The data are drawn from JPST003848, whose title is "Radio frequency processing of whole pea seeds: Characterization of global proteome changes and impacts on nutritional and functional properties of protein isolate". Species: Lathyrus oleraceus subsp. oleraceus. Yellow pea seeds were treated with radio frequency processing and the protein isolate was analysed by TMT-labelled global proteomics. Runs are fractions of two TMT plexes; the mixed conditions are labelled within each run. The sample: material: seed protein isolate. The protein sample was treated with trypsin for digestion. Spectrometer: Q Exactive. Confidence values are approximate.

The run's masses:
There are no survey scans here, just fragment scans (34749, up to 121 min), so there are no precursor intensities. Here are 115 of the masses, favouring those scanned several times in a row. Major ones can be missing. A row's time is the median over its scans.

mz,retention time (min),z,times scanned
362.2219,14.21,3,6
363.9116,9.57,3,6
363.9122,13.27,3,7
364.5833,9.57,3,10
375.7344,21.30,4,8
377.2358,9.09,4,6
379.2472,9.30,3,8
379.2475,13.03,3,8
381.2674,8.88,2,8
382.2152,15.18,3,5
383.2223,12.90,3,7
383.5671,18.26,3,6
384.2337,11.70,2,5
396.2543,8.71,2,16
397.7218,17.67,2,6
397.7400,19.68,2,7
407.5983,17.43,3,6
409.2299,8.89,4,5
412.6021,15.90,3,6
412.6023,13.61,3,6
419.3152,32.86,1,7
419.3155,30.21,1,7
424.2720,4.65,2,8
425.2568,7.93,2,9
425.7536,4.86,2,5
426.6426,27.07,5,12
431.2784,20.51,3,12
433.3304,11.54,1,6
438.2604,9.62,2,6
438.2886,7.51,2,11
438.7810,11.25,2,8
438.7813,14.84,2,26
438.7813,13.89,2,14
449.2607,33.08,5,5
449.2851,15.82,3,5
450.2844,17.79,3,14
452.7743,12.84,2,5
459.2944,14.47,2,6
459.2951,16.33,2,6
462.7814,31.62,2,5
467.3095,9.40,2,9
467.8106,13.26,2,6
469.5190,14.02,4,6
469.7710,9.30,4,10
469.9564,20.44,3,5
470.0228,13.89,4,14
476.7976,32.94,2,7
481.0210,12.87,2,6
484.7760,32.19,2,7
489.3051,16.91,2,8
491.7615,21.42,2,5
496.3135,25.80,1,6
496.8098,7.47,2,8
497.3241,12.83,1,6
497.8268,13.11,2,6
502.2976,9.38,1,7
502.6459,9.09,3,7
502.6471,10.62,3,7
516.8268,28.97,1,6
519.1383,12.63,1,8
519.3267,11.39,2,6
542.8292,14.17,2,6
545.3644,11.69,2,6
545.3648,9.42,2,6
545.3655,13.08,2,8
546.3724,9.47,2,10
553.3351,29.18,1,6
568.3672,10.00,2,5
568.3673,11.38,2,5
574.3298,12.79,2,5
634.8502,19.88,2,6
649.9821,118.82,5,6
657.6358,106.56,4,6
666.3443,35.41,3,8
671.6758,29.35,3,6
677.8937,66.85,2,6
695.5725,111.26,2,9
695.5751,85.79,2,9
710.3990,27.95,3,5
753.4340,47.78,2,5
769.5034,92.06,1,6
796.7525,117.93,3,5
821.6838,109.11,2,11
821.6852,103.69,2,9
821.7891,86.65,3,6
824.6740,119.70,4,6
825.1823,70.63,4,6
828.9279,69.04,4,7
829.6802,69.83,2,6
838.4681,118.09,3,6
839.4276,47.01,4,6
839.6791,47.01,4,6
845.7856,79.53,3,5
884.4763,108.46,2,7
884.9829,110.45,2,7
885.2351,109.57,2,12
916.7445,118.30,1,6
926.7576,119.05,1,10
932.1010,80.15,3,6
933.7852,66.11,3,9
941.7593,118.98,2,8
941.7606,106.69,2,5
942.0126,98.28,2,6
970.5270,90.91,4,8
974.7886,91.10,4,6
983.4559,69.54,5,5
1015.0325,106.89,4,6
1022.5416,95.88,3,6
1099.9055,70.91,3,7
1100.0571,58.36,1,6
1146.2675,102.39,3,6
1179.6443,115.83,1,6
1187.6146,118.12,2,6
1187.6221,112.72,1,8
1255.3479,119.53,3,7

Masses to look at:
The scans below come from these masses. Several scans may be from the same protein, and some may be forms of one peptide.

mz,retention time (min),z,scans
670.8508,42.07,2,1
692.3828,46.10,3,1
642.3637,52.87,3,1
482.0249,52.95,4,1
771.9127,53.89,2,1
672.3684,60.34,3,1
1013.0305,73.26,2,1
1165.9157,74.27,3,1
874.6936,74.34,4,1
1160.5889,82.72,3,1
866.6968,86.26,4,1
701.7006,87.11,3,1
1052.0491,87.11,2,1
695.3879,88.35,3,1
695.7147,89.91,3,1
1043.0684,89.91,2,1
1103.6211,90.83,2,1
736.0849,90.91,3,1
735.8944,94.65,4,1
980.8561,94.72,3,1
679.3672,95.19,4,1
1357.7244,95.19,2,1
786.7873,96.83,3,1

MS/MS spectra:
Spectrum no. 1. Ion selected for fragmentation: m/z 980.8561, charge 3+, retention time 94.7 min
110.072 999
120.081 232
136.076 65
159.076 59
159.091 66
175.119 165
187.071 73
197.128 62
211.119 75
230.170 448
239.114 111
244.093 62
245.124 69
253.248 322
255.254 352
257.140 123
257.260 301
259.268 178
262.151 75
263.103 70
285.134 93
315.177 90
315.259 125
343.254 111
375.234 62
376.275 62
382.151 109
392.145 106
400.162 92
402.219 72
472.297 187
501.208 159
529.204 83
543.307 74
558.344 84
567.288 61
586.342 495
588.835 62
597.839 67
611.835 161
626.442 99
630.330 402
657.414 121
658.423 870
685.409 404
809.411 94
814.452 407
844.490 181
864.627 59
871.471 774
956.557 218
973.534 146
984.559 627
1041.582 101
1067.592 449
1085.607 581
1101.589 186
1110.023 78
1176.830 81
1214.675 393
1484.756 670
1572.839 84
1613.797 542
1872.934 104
Best match: [TMT6plex]-IENVEGLTHFDEILQEADGIILSR
Conf.: high, 99%
Source protein: Pyruvate kinase (KIW84_062138, A0A9D4W506)
Assigned peaks:
110.072: imm(H)
658.423: y6
871.471: b6
1484.756: b11
984.559: b7
1085.607: b8
1613.797: b12
586.342: b3
1067.592: b8-H2O
230.170: cleaved tag
814.452: b5
685.409: b4
1214.675: y11
120.081: imm(F)
956.557: a7
472.297: b2
1101.589: y10
844.490: y8
175.119: y1
611.835: b9++
501.208: int THFD
973.534: y9
315.259: a1
257.140: int HF-CO
657.414: a4
239.114: int TH
343.254: b1
392.145: int FDE
285.134: int HF
400.162: int HFD
558.344: a3
529.204: int HFDE
262.151: y2
211.119: int TH-CO
187.071: int EG
263.103: int FD
245.124: y2-NH3
375.234: y3
244.093: int EN
159.076: int EG-CO

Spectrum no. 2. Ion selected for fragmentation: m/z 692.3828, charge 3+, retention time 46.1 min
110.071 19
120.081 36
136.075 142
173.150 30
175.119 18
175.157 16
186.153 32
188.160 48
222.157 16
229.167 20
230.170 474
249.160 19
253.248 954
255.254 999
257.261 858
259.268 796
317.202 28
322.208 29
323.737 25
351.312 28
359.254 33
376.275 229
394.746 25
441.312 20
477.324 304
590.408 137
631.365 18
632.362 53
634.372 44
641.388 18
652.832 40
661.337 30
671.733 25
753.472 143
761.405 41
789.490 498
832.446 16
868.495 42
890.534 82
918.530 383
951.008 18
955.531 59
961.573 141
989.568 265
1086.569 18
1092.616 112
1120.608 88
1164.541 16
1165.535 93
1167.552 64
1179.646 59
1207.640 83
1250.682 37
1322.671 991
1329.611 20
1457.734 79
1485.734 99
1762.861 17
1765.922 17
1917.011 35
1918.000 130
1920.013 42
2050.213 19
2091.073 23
Best match: [TMT6plex]-SK[TMT6plex]DEAMSDYITK[TMT6plex]
Conf.: high, 99%
Source protein: ACB domain-containing protein (KIW84_075869, A0A9D4VWG6)
Assigned peaks:
1322.671: b8
789.490: b3
230.170: cleaved tag
918.530: b4
477.324: y2
989.568: b5
376.275: y1
753.472: y4
136.075: imm(Y)
961.573: a5
590.408: y3
1092.616: a6
1485.734: b9
1120.608: b6
1207.640: b7
890.534: a4
1457.734: a9
1179.646: a7
955.531: y6
868.495: y5
652.832: b8-H2O++
317.202: b1
1086.569: y7

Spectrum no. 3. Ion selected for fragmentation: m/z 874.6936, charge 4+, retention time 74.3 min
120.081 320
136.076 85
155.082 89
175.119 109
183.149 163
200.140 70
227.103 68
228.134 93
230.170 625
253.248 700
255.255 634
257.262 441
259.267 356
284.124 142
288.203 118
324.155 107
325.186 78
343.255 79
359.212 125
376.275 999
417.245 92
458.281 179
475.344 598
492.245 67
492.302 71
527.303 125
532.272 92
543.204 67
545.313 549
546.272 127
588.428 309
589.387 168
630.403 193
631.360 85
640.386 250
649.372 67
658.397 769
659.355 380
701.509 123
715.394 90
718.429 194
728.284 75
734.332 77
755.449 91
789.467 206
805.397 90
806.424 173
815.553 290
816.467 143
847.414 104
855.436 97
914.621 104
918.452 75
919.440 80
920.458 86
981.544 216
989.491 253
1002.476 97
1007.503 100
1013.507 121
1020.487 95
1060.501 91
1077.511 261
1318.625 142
Best match: [TMT6plex]-LM[Oxidation]EGENTGPINIGNPGEFTM[Oxidation]TELAENVK[TMT6plex]
Conf.: fairly high, 90%
Source protein: UDP-glucuronate decarboxylase (KIW84_057832, A0A9D4X711)
Assigned peaks:
376.275: y1
230.170: cleaved tag
475.344: y2
120.081: imm(F)
1077.511: b8
789.467: y5
718.429: y4
589.387: y3
284.124: int PGE
1013.507: b8-CH4SO
855.436: b6-CH4SO
1002.476: b7-H2O
1020.487: b7
805.397: b5
919.440: b6
343.255: b1
325.186: int PIN

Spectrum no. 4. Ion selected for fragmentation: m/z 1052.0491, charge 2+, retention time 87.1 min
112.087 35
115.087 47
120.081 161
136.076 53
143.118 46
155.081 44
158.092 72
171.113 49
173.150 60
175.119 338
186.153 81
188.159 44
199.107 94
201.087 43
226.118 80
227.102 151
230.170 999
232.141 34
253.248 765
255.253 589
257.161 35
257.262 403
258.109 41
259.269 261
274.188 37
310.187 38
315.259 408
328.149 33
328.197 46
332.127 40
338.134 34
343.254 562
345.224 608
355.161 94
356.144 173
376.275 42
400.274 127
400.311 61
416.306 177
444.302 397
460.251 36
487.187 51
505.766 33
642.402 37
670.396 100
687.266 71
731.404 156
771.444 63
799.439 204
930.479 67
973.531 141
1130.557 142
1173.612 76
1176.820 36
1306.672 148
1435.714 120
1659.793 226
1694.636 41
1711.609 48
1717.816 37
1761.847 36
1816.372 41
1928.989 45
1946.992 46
Best match: [TMT6plex]-LTPEEMAEIESLADAVR
Conf.: high, 99%
Source protein: NADP-dependent oxidoreductase domain-containing protein (KIW84_035721, A0A9D5B148)
Assigned peaks:
230.170: cleaved tag
345.224: y3
343.254: b1
315.259: a1
444.302: b2
175.119: y1
1659.793: y15
799.439: b5
416.306: a2
356.144: int PEE
731.404: y7
227.102: int PE
1130.557: b8
973.531: y9
670.396: b4
199.107: int TP
1173.612: y11
158.092: y1-NH3
687.266: int PEEMAE
930.479: b6
771.444: a5
487.187: int PEEM
171.113: int AV
328.197: y3-NH3
143.118: int AV-CO
201.087: int AE
258.109: int ADA
332.127: int EMA
642.402: a4
274.188: y2
460.251: y4
257.161: y2-NH3
112.087: imm(R-NH3)
338.134: int PEE-H2O
328.149: int TPE

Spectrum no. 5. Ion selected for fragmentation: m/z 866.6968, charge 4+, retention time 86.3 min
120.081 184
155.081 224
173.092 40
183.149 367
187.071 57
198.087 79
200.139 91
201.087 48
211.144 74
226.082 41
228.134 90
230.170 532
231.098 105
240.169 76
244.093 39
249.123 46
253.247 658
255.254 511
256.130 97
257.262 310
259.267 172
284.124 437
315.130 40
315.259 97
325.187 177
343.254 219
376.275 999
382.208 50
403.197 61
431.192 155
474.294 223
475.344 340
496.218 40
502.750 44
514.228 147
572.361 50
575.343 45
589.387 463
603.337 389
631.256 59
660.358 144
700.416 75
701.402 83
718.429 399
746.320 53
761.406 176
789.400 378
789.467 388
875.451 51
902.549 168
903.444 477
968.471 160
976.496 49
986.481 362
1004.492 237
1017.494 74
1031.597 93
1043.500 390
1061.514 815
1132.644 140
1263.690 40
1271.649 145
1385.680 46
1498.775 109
Relative to scan 3, this peptide measures about 31.99 Da lighter. The peaks in common include scan 3's b1, y1, y2, y3, y4 and y5.
Best match: [TMT6plex]-LMEGENTGPINIGNPGEFTMTELAENVK[TMT6plex]
Conf.: high, 99%
Source protein: UDP-glucuronate decarboxylase (KIW84_057832, A0A9D4X711)
Assigned peaks:
376.275: y1
1061.514: b8
230.170: cleaved tag
903.444: b6
589.387: y3
284.124: int PGE
718.429: y4
1043.500: b8-H2O
603.337: b3
789.467: y5
789.400: b5
183.149: int PI-CO
986.481: b7-H2O
475.344: y2
1004.492: b7
155.081: int GP
474.294: b2
343.254: b1
120.081: imm(F)
325.187: int PIN
761.406: a5
902.549: y6
431.192: int PGEF
1271.649: b10
660.358: b4
1132.644: y8
1498.775: b12
231.098: int TE
256.130: int TGP
315.259: a1
1031.597: y7
200.139: int IN-CO
228.134: int IN
701.402: y4-NH3
700.416: y4-H2O
211.144: int PI
187.071: int EG
875.451: a6
382.208: int GPIN
572.361: y3-NH3
976.496: a7
201.087: int AE
249.123: int FT
1385.680: b11
575.343: a3
226.082: int EN-H2O
315.130: int AEN
1263.690: y9
173.092: int AE-CO
244.093: int EN

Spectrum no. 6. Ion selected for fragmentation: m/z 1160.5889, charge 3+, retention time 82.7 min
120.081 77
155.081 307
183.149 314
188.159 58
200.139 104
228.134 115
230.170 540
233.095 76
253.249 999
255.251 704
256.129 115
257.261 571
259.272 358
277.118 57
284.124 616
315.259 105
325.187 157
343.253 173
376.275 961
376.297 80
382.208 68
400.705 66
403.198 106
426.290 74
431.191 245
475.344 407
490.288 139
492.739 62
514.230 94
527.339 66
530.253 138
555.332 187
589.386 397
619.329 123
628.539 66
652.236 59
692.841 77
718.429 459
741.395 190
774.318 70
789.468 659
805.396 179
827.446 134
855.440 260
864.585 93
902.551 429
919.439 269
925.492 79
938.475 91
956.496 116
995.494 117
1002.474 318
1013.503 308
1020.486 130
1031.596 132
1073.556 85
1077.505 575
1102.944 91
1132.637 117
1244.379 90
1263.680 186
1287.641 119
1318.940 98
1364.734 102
Relative to scan 3, this peptide measures about 16.00 Da lighter. The peaks in common include that scan's b6, b7, b8, y1, y2, y3, y4 and y5.
Best match: [TMT6plex]-LM[Oxidation]EGENTGPINIGNPGEFTMTELAENVK[TMT6plex]
Conf.: high, 99%
Source protein: UDP-glucuronate decarboxylase (KIW84_057832, A0A9D4X711)
Assigned peaks:
376.275: y1
789.468: y5
284.124: int PGE
1077.505: b8
230.170: cleaved tag
718.429: y4
902.551: y6
475.344: y2
589.386: y3
1002.474: b7-H2O
1013.503: b8-CH4SO
155.081: int GP
919.439: b6
855.440: b6-CH4SO
431.191: int PGEF
741.395: b5-CH4SO
555.332: b3-CH4SO
1263.680: y9
805.396: b5
343.253: b1
325.187: int PIN
490.288: b2
1031.596: y7
1020.486: b7
619.329: b3
1287.641: b10
1132.637: y8
256.129: int TGP
228.134: int IN
315.259: a1
200.139: int IN-CO
1364.734: y10
120.081: imm(F)
233.095: int TM
426.290: b2-CH4SO
382.208: int GPIN
277.118: int EF

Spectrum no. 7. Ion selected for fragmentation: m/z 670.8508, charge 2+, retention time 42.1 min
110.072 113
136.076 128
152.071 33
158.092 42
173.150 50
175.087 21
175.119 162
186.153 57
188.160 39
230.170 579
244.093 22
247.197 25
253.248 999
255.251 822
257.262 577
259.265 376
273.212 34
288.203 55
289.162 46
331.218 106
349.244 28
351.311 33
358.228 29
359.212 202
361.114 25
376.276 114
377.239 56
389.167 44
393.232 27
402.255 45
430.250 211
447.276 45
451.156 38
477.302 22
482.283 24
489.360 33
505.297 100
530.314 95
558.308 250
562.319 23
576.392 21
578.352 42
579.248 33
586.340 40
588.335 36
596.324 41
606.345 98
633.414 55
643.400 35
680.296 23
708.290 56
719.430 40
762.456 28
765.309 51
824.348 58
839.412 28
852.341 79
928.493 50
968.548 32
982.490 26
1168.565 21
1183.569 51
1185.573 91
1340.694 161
Best match: [+229.1629]-EAC[+45.9877]EGSLK[+229.1629]
Conf.: fairly high, 90%
Source protein: NADP-dependent oxidoreductase domain-containing protein (KIW84_035721, A0A9D5B148)
Assigned peaks:
230.170: cleaved tag
430.250: b2
359.212: b1
1340.694: prec
376.276: y1
331.218: a1
852.341: b6
824.348: a6
708.290: b4
633.414: y4
765.309: b5
402.255: a2
489.360: y2
579.248: b3
762.456: y5
982.490: y7
680.296: a4
576.392: y3

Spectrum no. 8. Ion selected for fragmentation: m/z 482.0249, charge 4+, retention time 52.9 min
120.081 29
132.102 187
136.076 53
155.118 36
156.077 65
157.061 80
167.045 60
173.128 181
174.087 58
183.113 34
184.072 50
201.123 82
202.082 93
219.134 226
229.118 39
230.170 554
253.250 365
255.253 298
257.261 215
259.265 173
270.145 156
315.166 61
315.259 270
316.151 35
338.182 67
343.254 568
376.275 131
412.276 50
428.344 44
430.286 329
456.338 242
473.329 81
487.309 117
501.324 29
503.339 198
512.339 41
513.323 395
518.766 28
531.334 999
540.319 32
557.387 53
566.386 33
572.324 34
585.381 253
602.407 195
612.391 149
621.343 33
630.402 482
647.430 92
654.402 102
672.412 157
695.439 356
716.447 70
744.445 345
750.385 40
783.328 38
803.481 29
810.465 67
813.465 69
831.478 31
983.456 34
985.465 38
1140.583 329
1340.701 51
Best match: [TMT6plex]-LLESLSQDDYRK[TMT6plex]
Conf.: high, 99%
Source protein: NADP-dependent oxidoreductase domain-containing protein (KIW84_035721, A0A9D5B148)
Assigned peaks:
343.254: b1
230.170: cleaved tag
695.439: y3
1140.583: y7
315.259: a1
585.381: b3
456.338: b2
672.412: b4
376.275: y1
654.402: b4-H2O
810.465: y4
136.076: imm(Y)
557.387: a3
1340.701: y9
428.344: a2
518.766: y6-NH3++

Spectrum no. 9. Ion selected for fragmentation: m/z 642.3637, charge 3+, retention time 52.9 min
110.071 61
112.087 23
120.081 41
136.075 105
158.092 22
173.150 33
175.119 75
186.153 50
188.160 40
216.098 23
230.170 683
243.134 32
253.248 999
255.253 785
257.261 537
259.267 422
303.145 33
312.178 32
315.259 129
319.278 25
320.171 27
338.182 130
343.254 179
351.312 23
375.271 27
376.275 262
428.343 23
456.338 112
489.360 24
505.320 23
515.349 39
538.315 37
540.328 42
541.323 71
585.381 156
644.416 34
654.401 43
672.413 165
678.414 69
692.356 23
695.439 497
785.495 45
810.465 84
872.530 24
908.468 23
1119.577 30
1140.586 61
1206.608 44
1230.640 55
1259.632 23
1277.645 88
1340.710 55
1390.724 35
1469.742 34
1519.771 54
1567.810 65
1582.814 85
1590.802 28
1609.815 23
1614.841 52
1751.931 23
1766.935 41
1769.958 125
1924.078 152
The same neutral mass as scan 8, in a different charge state and at about the same time. Shared peaks include that scan's b2, b3, b4, y1, y3, y4, y7 and y9.
Best match: [TMT6plex]-LLESLSQDDYRK[TMT6plex]
Conf.: high, 99%
Source protein: NADP-dependent oxidoreductase domain-containing protein (KIW84_035721, A0A9D5B148)
Assigned peaks:
230.170: cleaved tag
695.439: y3
376.275: y1
343.254: b1
672.413: b4
585.381: b3
315.259: a1
456.338: b2
136.075: imm(Y)
1582.814: y11
810.465: y4
678.414: y3-NH3
1140.586: y7
1230.640: b9
1340.710: y9
785.495: b5
654.401: b4-H2O
515.349: y2-NH3
1469.742: y10
644.416: a4
872.530: b6
112.087: imm(R-NH3)
908.468: y5-NH3
428.343: a2

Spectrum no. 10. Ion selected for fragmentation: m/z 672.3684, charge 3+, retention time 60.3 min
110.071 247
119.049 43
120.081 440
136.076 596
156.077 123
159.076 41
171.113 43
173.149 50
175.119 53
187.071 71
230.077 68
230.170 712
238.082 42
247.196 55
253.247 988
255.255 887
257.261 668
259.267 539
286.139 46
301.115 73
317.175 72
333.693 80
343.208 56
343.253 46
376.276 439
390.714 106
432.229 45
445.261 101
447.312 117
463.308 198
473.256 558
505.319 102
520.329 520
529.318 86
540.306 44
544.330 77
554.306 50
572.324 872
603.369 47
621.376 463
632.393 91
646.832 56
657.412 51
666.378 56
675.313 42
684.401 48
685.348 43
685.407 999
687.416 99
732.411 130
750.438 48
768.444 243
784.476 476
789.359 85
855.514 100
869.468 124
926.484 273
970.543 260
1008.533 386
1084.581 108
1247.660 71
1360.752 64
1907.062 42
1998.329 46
Best match: [TMT6plex]-NEVIVADNYFTGSK[TMT6plex]
Conf.: high, 99%
Source protein: UDP-glucuronate decarboxylase (KIW84_057832, A0A9D4X711)
Assigned peaks:
685.407: b4
572.324: b3
230.170: cleaved tag
136.076: imm(Y)
473.256: b2
520.329: y3
784.476: b5
621.376: y4
120.081: imm(F)
376.276: y1
970.543: b7
768.444: y5
463.308: y2
1084.581: b8
445.261: a2
855.514: b6
544.330: a3
301.115: int ADN
187.071: int AD
230.077: int DN
657.412: a4
750.438: y5-H2O
603.369: y4-H2O
286.139: int VAD
171.113: int VA
159.076: int TG

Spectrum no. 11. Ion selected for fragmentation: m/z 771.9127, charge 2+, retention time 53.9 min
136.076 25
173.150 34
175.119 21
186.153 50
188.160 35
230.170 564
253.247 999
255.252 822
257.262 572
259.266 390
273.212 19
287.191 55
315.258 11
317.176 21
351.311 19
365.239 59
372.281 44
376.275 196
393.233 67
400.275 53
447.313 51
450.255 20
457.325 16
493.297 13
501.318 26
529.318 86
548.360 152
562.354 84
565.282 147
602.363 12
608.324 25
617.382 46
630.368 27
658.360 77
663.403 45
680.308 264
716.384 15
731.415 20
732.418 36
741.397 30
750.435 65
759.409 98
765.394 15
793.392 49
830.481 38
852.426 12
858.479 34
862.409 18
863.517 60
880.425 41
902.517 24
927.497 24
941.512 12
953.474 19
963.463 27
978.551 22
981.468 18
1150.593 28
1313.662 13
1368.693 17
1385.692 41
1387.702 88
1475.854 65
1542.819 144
Best match: [TMT6plex]-YGDDLSTWK[TMT6plex]
Conf.: high, 99%
Source protein: NADP-dependent oxidoreductase domain-containing protein (KIW84_035721, A0A9D5B148)
Assigned peaks:
230.170: cleaved tag
680.308: b4
376.275: y1
565.282: b3
1542.819: prec
562.354: y2
393.233: b1
750.435: y4
863.517: y5
365.239: a1
793.392: b5
663.403: y3
880.425: b6
732.418: y4-H2O
1150.593: y8
963.463: b7-H2O
136.076: imm(Y)
978.551: y6
450.255: b2
953.474: a7
981.468: b7
862.409: b6-H2O
765.394: a5
852.426: a6

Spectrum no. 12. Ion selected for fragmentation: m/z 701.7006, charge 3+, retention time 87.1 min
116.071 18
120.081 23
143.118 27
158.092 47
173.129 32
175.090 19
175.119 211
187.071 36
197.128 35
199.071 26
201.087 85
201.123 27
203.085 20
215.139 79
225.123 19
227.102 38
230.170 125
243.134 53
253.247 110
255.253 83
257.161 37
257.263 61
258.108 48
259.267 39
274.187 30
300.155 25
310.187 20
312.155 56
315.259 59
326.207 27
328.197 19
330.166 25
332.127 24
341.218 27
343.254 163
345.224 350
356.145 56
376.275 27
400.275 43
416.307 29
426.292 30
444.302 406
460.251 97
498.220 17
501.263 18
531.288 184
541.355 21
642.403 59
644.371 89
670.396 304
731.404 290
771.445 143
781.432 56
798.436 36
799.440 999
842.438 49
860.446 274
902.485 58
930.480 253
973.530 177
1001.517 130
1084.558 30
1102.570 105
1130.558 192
Same neutral mass as scan 4, in a different charge state and at about the same time. Shared peaks include that scan's b6, b8, y1, y2, y3, y4, y7 and y9.
Best match: [TMT6plex]-LTPEEMAEIESLADAVR
Conf.: high, 99%
Source protein: NADP-dependent oxidoreductase domain-containing protein (KIW84_035721, A0A9D5B148)
Assigned peaks:
799.440: b5
444.302: b2
345.224: y3
670.396: b4
731.404: y7
860.446: y8
930.480: b6
175.119: y1
1130.558: b8
531.288: y5
973.530: y9
343.254: b1
771.445: a5
1001.517: b7
230.170: cleaved tag
1102.570: y10
460.251: y4
644.371: y6
201.087: int AE
215.139: int EI-CO
642.403: a4
315.259: a1
902.485: a6
312.155: int IES-H2O
356.145: int PEE
781.432: b5-H2O
243.134: int EI
842.438: y8-H2O
258.108: int ADA
158.092: y1-NH3
227.102: int PE
257.161: y2-NH3
187.071: int AD
173.129: int SL-CO
1084.558: y10-H2O
274.187: y2
426.292: b2-H2O
416.307: a2
201.123: int SL
330.166: int IES
300.155: int LAD
332.127: int EMA
541.355: b3
203.085: int MA
175.090: int MA-CO
225.123: int EI-H2O
328.197: y3-NH3

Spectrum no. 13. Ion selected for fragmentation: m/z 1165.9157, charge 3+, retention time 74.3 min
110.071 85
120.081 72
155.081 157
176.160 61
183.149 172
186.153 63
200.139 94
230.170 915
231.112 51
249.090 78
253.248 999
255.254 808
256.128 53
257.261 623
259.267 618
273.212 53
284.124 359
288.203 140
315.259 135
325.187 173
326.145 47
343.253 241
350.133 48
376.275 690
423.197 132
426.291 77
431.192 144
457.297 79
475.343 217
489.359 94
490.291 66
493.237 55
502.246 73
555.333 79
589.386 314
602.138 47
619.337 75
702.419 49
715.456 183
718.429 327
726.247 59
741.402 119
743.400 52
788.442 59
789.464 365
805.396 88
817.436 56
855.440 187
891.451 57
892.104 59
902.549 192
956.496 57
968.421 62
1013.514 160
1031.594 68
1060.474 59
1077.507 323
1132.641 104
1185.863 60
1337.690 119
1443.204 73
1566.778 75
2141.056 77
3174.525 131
Same neutral mass as scan 3, in a different charge state and at about the same time. Recurring here: that scan's b1, b5, b8, y1, y2, y3, y4 and y5.
Best match: [TMT6plex]-LM[Oxidation]EGENTGPINIGNPGEFTM[Oxidation]TELAENVK[TMT6plex]
Conf.: fairly high, 90%
Source protein: UDP-glucuronate decarboxylase (KIW84_057832, A0A9D4X711)
Assigned peaks:
230.170: cleaved tag
376.275: y1
789.464: y5
284.124: int PGE
718.429: y4
1077.507: b8
589.386: y3
343.253: b1
475.343: y2
902.549: y6
855.440: b6-CH4SO
325.187: int PIN
1013.514: b8-CH4SO
431.192: int PGEF
315.259: a1
1337.690: b11-CH4SO
741.402: b5-CH4SO
1132.641: y8
805.396: b5
555.333: b3-CH4SO
426.291: b2-CH4SO
619.337: b3
120.081: imm(F)
1031.594: y7
490.291: b2
1060.474: b8-NH3
256.128: int TGP
326.145: int GNPG

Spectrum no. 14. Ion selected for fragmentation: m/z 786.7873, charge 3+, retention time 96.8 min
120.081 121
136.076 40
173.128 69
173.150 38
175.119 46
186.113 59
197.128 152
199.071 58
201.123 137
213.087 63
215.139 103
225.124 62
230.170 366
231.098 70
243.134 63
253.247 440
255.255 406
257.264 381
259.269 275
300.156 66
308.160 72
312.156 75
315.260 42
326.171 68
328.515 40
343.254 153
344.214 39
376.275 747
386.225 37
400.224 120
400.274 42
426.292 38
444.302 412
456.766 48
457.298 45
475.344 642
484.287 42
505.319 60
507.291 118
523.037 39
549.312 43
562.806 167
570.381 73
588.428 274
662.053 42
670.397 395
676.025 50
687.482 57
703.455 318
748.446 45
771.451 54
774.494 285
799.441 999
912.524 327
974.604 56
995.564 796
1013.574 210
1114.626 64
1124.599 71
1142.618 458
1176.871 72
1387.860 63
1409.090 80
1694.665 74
Best match: [TMT6plex]-LTPEELTEIESLADIVK[TMT6plex]
Conf.: high, 99%
Source protein: a variant or close relative of NADP-dependent oxidoreductase domain-containing protein (KIW84_035721, A0A9D5B148)
Assigned peaks:
799.441: b5
995.564: b7-H2O
376.275: y1
475.344: y2
1142.618: b8
444.302: b2
670.397: b4
230.170: cleaved tag
912.524: b6
703.455: y4
774.494: y5
588.428: y3
1013.574: b7
343.254: b1
197.128: int LT-H2O
201.123: int SL
215.139: int LT
1124.599: b8-H2O
231.098: int TE
173.128: int SL-CO
300.156: int LAD
1114.626: a8
243.134: int EL
213.087: int TE-H2O
225.124: int EL-H2O
974.604: y7
771.451: y12-H2O++
315.260: a1
426.292: b2-H2O

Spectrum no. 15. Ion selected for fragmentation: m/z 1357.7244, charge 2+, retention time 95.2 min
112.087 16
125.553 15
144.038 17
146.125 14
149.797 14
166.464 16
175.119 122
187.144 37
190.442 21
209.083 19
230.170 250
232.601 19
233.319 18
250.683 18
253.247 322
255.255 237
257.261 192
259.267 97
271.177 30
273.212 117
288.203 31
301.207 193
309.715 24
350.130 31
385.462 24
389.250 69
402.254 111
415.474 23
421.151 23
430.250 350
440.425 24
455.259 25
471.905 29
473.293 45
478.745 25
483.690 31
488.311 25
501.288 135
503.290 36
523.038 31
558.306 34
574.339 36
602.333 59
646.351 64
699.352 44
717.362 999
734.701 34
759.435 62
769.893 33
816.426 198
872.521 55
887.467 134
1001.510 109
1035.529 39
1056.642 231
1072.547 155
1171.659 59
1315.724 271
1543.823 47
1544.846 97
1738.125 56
Best match: [TMT6plex]-AEATDVANAVLDGSDAILLGAETLR
Conf.: high, 99%
Source protein: Pyruvate kinase (KIW84_062138, A0A9D4W506)
Assigned peaks:
717.362: b5
430.250: b2
1315.724: y13
230.170: cleaved tag
1056.642: y10
816.426: b6
301.207: b1
1072.547: b9
501.288: b3
887.467: b7
175.119: y1
273.212: a1
402.254: a2
1001.510: b8
389.250: y3
646.351: y6
759.435: y7
602.333: b4
1171.659: y11
872.521: y8
1543.823: y15
473.293: a3
699.352: b5-H2O
574.339: a4
288.203: y2
271.177: y2-NH3
112.087: imm(R-NH3)

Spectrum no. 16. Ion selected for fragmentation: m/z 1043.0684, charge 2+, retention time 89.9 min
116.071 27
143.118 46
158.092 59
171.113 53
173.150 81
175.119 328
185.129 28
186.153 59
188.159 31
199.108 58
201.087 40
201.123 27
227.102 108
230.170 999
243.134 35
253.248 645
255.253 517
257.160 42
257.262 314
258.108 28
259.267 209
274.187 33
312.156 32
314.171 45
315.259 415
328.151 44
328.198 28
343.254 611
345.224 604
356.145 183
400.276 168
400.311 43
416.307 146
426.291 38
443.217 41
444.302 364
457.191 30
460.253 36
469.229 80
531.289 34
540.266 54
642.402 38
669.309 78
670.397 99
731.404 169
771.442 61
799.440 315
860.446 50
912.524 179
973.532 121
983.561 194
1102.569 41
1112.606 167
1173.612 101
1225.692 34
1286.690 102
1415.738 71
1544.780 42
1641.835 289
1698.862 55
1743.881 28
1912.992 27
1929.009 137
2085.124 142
Best match: [TMT6plex]-LTPQ[Deamidated]ELAEIESLADAVR
Conf.: high, 99%
Source protein: a variant or close relative of NADP-dependent oxidoreductase domain-containing protein (KIW84_035721, A0A9D5B148)
Assigned peaks:
230.170: cleaved tag
343.254: b1
345.224: y3
315.259: a1
444.302: b2
175.119: y1
799.440: b5
1641.835: y15
983.561: b7
356.145: int PQ[Deamidated]E
912.524: b6
731.404: y7
1112.606: b8
416.307: a2
2085.124: prec
973.532: y9
227.102: int PQ[Deamidated]
1286.690: y12
1173.612: y11
670.397: b4
469.229: int PQ[Deamidated]EL
669.309: int PQ[Deamidated]ELAE
1415.738: y13
771.442: a5
158.092: y1-NH3
199.108: int TP
540.266: int PQ[Deamidated]ELA
171.113: int AV
860.446: y8
143.118: int AV-CO
314.171: int ELA
328.151: int TPQ[Deamidated]
257.160: y2-NH3
1544.780: y14
443.217: int Q[Deamidated]ELA
1102.569: y10
201.087: int AE
426.291: b2-H2O
642.402: a4
460.253: y4
243.134: int EL
1225.692: b9
531.289: y5
274.187: y2
457.191: int TPQ[Deamidated]E
328.198: y3-NH3
258.108: int ADA
185.129: int LA
201.123: int SL

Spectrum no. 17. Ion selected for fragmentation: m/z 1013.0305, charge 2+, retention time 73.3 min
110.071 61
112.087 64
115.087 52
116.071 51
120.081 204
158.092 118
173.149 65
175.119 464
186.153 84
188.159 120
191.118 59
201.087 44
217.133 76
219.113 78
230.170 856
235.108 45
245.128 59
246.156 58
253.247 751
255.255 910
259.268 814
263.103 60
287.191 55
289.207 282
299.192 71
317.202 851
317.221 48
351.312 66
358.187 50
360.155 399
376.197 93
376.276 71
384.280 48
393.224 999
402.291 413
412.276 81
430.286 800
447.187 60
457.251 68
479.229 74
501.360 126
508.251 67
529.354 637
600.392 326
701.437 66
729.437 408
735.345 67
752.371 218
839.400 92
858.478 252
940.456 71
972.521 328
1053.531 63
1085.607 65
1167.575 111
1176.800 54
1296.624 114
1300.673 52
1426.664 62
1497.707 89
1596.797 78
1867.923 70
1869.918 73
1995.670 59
Best match: [TMT6plex]-SIVAEENLTSPFDFAR
Conf.: high, 99%
Source protein: Calcium-binding protein cml13 (KIW84_025253, A0A9D5B8R2)
Assigned peaks:
393.224: y3
230.170: cleaved tag
317.202: b1
430.286: b2
529.354: b3
175.119: y1
402.291: a2
729.437: b5
360.155: int PFD
972.521: b7
600.392: b4
289.207: a1
858.478: b6
752.371: y6
120.081: imm(F)
501.360: a3
158.092: y1-NH3
1296.624: y11
1167.575: y10
376.197: y3-NH3
839.400: y7
412.276: b2-H2O
219.113: int FA
217.133: int PF-CO
940.456: y8
735.345: y6-NH3
508.251: y4
701.437: a5
1085.607: b8
112.087: imm(R-NH3)
1053.531: y9
447.187: int SPFD
263.103: int FD
191.118: int FA-CO
245.128: int PF
246.156: y2
235.108: int FD-CO
201.087: int AE

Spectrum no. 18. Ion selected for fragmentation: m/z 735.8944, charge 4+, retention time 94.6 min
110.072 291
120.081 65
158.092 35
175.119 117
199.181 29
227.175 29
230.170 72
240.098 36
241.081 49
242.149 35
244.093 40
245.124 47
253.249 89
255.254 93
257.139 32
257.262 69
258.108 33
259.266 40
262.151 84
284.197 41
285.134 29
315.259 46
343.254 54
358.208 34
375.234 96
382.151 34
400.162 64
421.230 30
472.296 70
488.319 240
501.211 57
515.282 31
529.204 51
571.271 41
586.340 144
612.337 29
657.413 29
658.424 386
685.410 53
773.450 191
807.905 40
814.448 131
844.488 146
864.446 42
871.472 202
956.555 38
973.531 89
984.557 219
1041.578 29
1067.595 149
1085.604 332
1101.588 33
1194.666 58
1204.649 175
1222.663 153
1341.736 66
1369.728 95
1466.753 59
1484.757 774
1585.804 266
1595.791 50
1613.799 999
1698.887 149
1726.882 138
The same neutral mass as scan 1, in a different charge state and at about the same time. The peaks in common include scan 1's b12, y1, y2, y3, y6, y8, y9 and y10.
Best match: [TMT6plex]-IENVEGLTHFDEILQEADGIILSR
Conf.: high, 99%
Source protein: Pyruvate kinase (KIW84_062138, A0A9D4W506)
Assigned peaks:
1613.799: b12
1484.757: b11
658.424: y6
1085.604: b8
110.072: imm(H)
1585.804: a12
488.319: y4
984.557: b7
871.472: b6
773.450: y7
1204.649: b9-H2O
1222.663: b9
1067.595: b8-H2O
1698.887: a13
844.488: y8
586.340: b3
1726.882: b13
814.448: b5
175.119: y1
375.234: y3
1369.728: b10
973.531: y9
262.151: y2
230.170: cleaved tag
472.296: b2
1341.736: a10
120.081: imm(F)
400.162: int HFD
1466.753: b11-H2O
1194.666: a9
501.211: int THFD
343.254: b1
685.410: b4
529.204: int HFDE
1595.791: b12-H2O
245.124: y2-NH3
315.259: a1
284.197: int GII
244.093: int EN
956.555: a7
240.098: int QE-H2O
242.149: int LQ
158.092: y1-NH3
358.208: y3-NH3
258.108: int QE
1101.588: y10
257.139: int HF-CO
285.134: int HF
657.413: a4
227.175: int IL
199.181: int IL-CO

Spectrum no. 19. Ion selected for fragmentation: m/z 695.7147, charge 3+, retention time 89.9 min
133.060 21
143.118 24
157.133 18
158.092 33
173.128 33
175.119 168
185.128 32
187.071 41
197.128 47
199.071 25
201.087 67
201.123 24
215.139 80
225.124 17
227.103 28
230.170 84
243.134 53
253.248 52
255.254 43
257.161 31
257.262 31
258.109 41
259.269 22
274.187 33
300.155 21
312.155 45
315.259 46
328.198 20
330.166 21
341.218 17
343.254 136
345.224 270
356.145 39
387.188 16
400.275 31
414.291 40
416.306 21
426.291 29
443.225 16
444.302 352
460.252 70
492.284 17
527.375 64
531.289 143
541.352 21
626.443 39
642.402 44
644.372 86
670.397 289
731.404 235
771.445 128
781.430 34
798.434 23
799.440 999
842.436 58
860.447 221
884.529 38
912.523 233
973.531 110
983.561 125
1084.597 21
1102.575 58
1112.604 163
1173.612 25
The same neutral mass as scan 16, at another charge and at about the same time. Shared peaks include scan 16's y3, y4, y5, y7, y8, y9, y10 and y11.
Best match: [TMT6plex]-LTPQ[Deamidated]ELAEIESLADAVR
Conf.: high, 99%
Source protein: a variant or close relative of NADP-dependent oxidoreductase domain-containing protein (KIW84_035721, A0A9D5B148)
Assigned peaks:
799.440: b5
444.302: b2
670.397: b4
345.224: y3
731.404: y7
912.523: b6
860.447: y8
175.119: y1
1112.604: b8
531.289: y5
343.254: b1
771.445: a5
983.561: b7
973.531: y9
644.372: y6
230.170: cleaved tag
215.139: int EL-CO
460.252: y4
201.087: int AE
842.436: y8-H2O
1102.575: y10
243.134: int EL
315.259: a1
312.155: int IES-H2O
642.402: a4
258.109: int ADA
187.071: int AD
356.145: int PQ[Deamidated]E
884.529: a6
781.430: b5-H2O
274.187: y2
173.128: int SL-CO
158.092: y1-NH3
185.128: int LA
257.161: y2-NH3
426.291: b2-H2O
227.103: int PQ[Deamidated]
1173.612: y11
201.123: int SL
330.166: int IES
541.352: b3
300.155: int LAD
416.306: a2
328.198: y3-NH3
157.133: int LA-CO
225.124: int EL-H2O
443.225: y4-NH3
387.188: int SLAD

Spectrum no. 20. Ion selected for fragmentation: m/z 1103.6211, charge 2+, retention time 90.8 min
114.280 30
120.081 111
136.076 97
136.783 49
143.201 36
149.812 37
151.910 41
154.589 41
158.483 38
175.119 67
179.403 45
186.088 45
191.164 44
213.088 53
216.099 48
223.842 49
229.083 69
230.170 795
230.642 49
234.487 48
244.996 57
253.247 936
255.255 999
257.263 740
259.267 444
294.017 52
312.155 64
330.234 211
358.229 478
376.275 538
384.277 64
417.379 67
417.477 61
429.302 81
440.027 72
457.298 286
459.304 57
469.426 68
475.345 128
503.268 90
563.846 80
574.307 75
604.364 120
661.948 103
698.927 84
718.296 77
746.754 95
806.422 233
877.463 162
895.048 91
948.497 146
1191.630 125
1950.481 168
Best match: [TMT6plex]-QVFSDAAIELADELVK[TMT6plex]
Conf.: high, 99%
Source protein: Cytokinin riboside 5'-monophosphate phosphoribohydrolase (LOG8, A0A1U9X3Z3)
Assigned peaks:
230.170: cleaved tag
376.275: y1
358.229: b1
457.298: b2
806.422: b5
330.234: a1
877.463: b6
948.497: b7
475.345: y2
604.364: b3
120.081: imm(F)
429.302: a2

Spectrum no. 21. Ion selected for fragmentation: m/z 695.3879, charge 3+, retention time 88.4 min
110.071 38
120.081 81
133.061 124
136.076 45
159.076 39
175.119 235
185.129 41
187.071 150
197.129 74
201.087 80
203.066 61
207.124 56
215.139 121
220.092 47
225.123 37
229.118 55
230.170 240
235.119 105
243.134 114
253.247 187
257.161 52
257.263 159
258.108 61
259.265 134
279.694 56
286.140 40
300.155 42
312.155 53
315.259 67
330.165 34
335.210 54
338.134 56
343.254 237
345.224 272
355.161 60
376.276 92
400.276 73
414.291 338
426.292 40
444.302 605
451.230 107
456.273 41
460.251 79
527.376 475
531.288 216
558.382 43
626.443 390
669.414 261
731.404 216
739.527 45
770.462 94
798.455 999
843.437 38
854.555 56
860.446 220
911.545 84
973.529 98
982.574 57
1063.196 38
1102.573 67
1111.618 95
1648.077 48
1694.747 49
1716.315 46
Compared with scan 16, this peptide measures about 0.98 Da lighter. Shared peaks include scan 16's y1, y3, y4, y5, y7, y8, y9 and y10. Shifted by that mass: scan 16's b4 to 669.414, b5 to 798.455, b6 to 911.545, b7 to 982.574, b8 to 1111.618.
Best match: [TMT6plex]-LTPQELAEIESLADAVR
Conf.: high, 99%
Source protein: a variant or close relative of NADP-dependent oxidoreductase domain-containing protein (KIW84_035721, A0A9D5B148)
Assigned peaks:
798.455: b5
444.302: b2
345.224: y3
669.414: b4
230.170: cleaved tag
343.254: b1
175.119: y1
860.446: y8
731.404: y7
531.288: y5
187.071: int AD
215.139: int EL-CO
243.134: int EL
973.529: y9
1111.618: b8
770.462: a5
911.545: b6
201.087: int AE
460.251: y4
315.259: a1
1102.573: y10
258.108: int QE
355.161: int PQE
982.574: b7
312.155: int IES-H2O
257.161: y2-NH3
300.155: int LAD
185.129: int LA
426.292: b2-H2O
286.140: int DAV
159.076: int AD-CO
225.123: int EL-H2O
330.165: int IES

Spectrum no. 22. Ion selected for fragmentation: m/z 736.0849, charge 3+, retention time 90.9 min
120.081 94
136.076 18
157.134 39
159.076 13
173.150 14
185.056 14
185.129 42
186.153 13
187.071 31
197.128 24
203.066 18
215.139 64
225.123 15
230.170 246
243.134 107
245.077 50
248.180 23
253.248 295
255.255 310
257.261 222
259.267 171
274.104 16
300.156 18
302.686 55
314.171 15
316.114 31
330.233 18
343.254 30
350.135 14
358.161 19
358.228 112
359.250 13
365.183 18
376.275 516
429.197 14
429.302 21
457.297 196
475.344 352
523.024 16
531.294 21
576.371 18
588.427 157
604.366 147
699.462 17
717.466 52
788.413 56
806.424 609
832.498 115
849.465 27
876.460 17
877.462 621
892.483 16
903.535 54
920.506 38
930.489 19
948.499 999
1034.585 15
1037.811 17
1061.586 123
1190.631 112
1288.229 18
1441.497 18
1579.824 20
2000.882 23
Same neutral mass as scan 20, at another charge and at about the same time. Shared peaks include scan 20's b1, b2, b3, b5, b6, b7, y1 and y2.
Best match: [TMT6plex]-QVFSDAAIELADELVK[TMT6plex]
Conf.: high, 99%
Source protein: Cytokinin riboside 5'-monophosphate phosphoribohydrolase (LOG8, A0A1U9X3Z3)
Assigned peaks:
948.499: b7
877.462: b6
806.424: b5
376.275: y1
475.344: y2
230.170: cleaved tag
457.297: b2
588.427: y3
604.366: b3
1061.586: b8
832.498: y5
1190.631: b9
358.228: b1
243.134: int IE
120.081: imm(F)
215.139: int IE-CO
788.413: b5-H2O
903.535: y6
717.466: y4
245.077: int DE
185.129: int AI
157.134: int AI-CO
920.506: a7
316.114: int ADE
187.071: int DA
849.465: a6
429.302: a2
930.489: b7-H2O
358.161: int DEL
330.233: a1
576.371: a3
203.066: int SD
300.156: int LAD
699.462: y4-H2O
274.104: int SDA
225.123: int IE-H2O
314.171: int AIE
185.056: int SD-H2O
429.197: int ELAD
350.135: int FSD
159.076: int DA-CO
359.250: y1-NH3

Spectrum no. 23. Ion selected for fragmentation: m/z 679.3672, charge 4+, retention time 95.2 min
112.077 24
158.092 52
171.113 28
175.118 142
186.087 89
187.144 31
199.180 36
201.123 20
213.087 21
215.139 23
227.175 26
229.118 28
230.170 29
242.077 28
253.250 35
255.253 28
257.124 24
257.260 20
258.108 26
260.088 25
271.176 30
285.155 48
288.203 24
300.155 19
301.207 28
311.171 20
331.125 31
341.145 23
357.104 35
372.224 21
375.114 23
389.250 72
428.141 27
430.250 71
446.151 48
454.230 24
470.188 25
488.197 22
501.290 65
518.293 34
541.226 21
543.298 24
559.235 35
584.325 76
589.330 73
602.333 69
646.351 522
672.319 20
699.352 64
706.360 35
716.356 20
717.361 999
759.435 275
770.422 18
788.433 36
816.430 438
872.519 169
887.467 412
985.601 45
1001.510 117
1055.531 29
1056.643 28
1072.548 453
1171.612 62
The same neutral mass as scan 15, at another charge and at about the same time. Recurring here: scan 15's b9, y1, y2, y3, y6, y7, y8 and y10.
Best match: [TMT6plex]-AEATDVANAVLDGSDAILLGAETLR
Conf.: high, 99%
Source protein: Pyruvate kinase (KIW84_062138, A0A9D4W506)
Assigned peaks:
717.361: b5
646.351: y6
1072.548: b9
816.430: b6
887.467: b7
759.435: y7
872.519: y8
175.118: y1
1001.510: b8
186.087: int AN
584.325: b4-H2O
589.330: y5
389.250: y3
430.250: b2
602.333: b4
501.290: b3
699.352: b5-H2O
1171.612: b10
158.092: y1-NH3
285.155: int VAN
985.601: y9
788.433: a6
199.180: int IL-CO
518.293: y4
187.144: int TL-CO
331.125: int GSDA
271.176: y2-NH3
230.170: cleaved tag
242.077: int DGS-H2O
301.207: b1
171.113: int VA
1056.643: y10
229.118: int LD
258.108: int GAE
227.175: int IL
260.088: int DGS
257.124: int ANA
288.203: y2
215.139: int TL
375.114: int DGSD
372.224: y3-NH3
201.123: int LD-CO
300.155: int DAI

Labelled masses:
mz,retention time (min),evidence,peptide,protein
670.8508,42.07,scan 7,[+229.1629]-EAC[+45.9877]EGSLK[+229.1629],NADP-dependent oxidoreductase domain-containing protein (A0A9D5B148)
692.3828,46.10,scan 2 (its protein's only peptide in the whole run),[TMT6plex]-SK[TMT6plex]DEAMSDYITK[TMT6plex],ACB domain-containing protein (A0A9D4VWG6) (rests on one peptide)
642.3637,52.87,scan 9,[TMT6plex]-LLESLSQDDYRK[TMT6plex],NADP-dependent oxidoreductase domain-containing protein (A0A9D5B148)
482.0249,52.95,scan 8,[TMT6plex]-LLESLSQDDYRK[TMT6plex],NADP-dependent oxidoreductase domain-containing protein (A0A9D5B148)
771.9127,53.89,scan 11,[TMT6plex]-YGDDLSTWK[TMT6plex],NADP-dependent oxidoreductase domain-containing protein (A0A9D5B148)
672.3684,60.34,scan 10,[TMT6plex]-NEVIVADNYFTGSK[TMT6plex],UDP-glucuronate decarboxylase (A0A9D4X711)
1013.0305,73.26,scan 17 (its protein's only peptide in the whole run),[TMT6plex]-SIVAEENLTSPFDFAR,Calcium-binding protein cml13 (A0A9D5B8R2) (rests on one peptide)
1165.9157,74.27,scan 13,[TMT6plex]-LM[Oxidation]EGENTGPINIGNPGEFTM[Oxidation]TELAENVK[TMT6plex],UDP-glucuronate decarboxylase (A0A9D4X711)
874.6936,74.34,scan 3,[TMT6plex]-LM[Oxidation]EGENTGPINIGNPGEFTM[Oxidation]TELAENVK[TMT6plex],UDP-glucuronate decarboxylase (A0A9D4X711)
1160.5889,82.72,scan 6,[TMT6plex]-LM[Oxidation]EGENTGPINIGNPGEFTMTELAENVK[TMT6plex],UDP-glucuronate decarboxylase (A0A9D4X711)
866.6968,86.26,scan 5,[TMT6plex]-LMEGENTGPINIGNPGEFTMTELAENVK[TMT6plex],UDP-glucuronate decarboxylase (A0A9D4X711)
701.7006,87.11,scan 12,[TMT6plex]-LTPEEMAEIESLADAVR,NADP-dependent oxidoreductase domain-containing protein (A0A9D5B148)
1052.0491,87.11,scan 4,[TMT6plex]-LTPEEMAEIESLADAVR,NADP-dependent oxidoreductase domain-containing protein (A0A9D5B148)
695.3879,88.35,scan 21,[TMT6plex]-LTPQELAEIESLADAVR,a variant or close relative of NADP-dependent oxidoreductase domain-containing protein (A0A9D5B148)
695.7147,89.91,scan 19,[TMT6plex]-LTPQ[Deamidated]ELAEIESLADAVR,a variant or close relative of NADP-dependent oxidoreductase domain-containing protein (A0A9D5B148)
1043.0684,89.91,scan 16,[TMT6plex]-LTPQ[Deamidated]ELAEIESLADAVR,a variant or close relative of NADP-dependent oxidoreductase domain-containing protein (A0A9D5B148)
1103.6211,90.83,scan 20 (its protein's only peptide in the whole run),[TMT6plex]-QVFSDAAIELADELVK[TMT6plex],LOG8 (rests on one peptide)
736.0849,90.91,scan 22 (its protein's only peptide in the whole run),[TMT6plex]-QVFSDAAIELADELVK[TMT6plex],LOG8 (rests on one peptide)
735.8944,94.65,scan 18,[TMT6plex]-IENVEGLTHFDEILQEADGIILSR,Pyruvate kinase (A0A9D4W506)
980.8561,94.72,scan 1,[TMT6plex]-IENVEGLTHFDEILQEADGIILSR,Pyruvate kinase (A0A9D4W506)
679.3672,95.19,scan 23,[TMT6plex]-AEATDVANAVLDGSDAILLGAETLR,Pyruvate kinase (A0A9D4W506)
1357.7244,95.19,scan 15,[TMT6plex]-AEATDVANAVLDGSDAILLGAETLR,Pyruvate kinase (A0A9D4W506)
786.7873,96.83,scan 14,[TMT6plex]-LTPEELTEIESLADIVK[TMT6plex],a variant or close relative of NADP-dependent oxidoreductase domain-containing protein (A0A9D5B148)

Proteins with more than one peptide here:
- Scans 1, 15, 18 and 23: 2 peptides of Pyruvate kinase (KIW84_062138, A0A9D4W506). These scans cover residues 257-280 and 328-352 of its 527 residues.
- Scans 3, 5, 6, 10 and 13: 2 peptides of UDP-glucuronate decarboxylase (KIW84_057832, A0A9D4X711). These scans cover residues 58-71 and 257-284 of its 346 residues.
- Scans 4, 7, 8, 9, 11, 12, 14, 16, 19 and 21: 6 peptides of NADP-dependent oxidoreductase domain-containing protein (KIW84_035721, A0A9D5B148) or of its close relatives.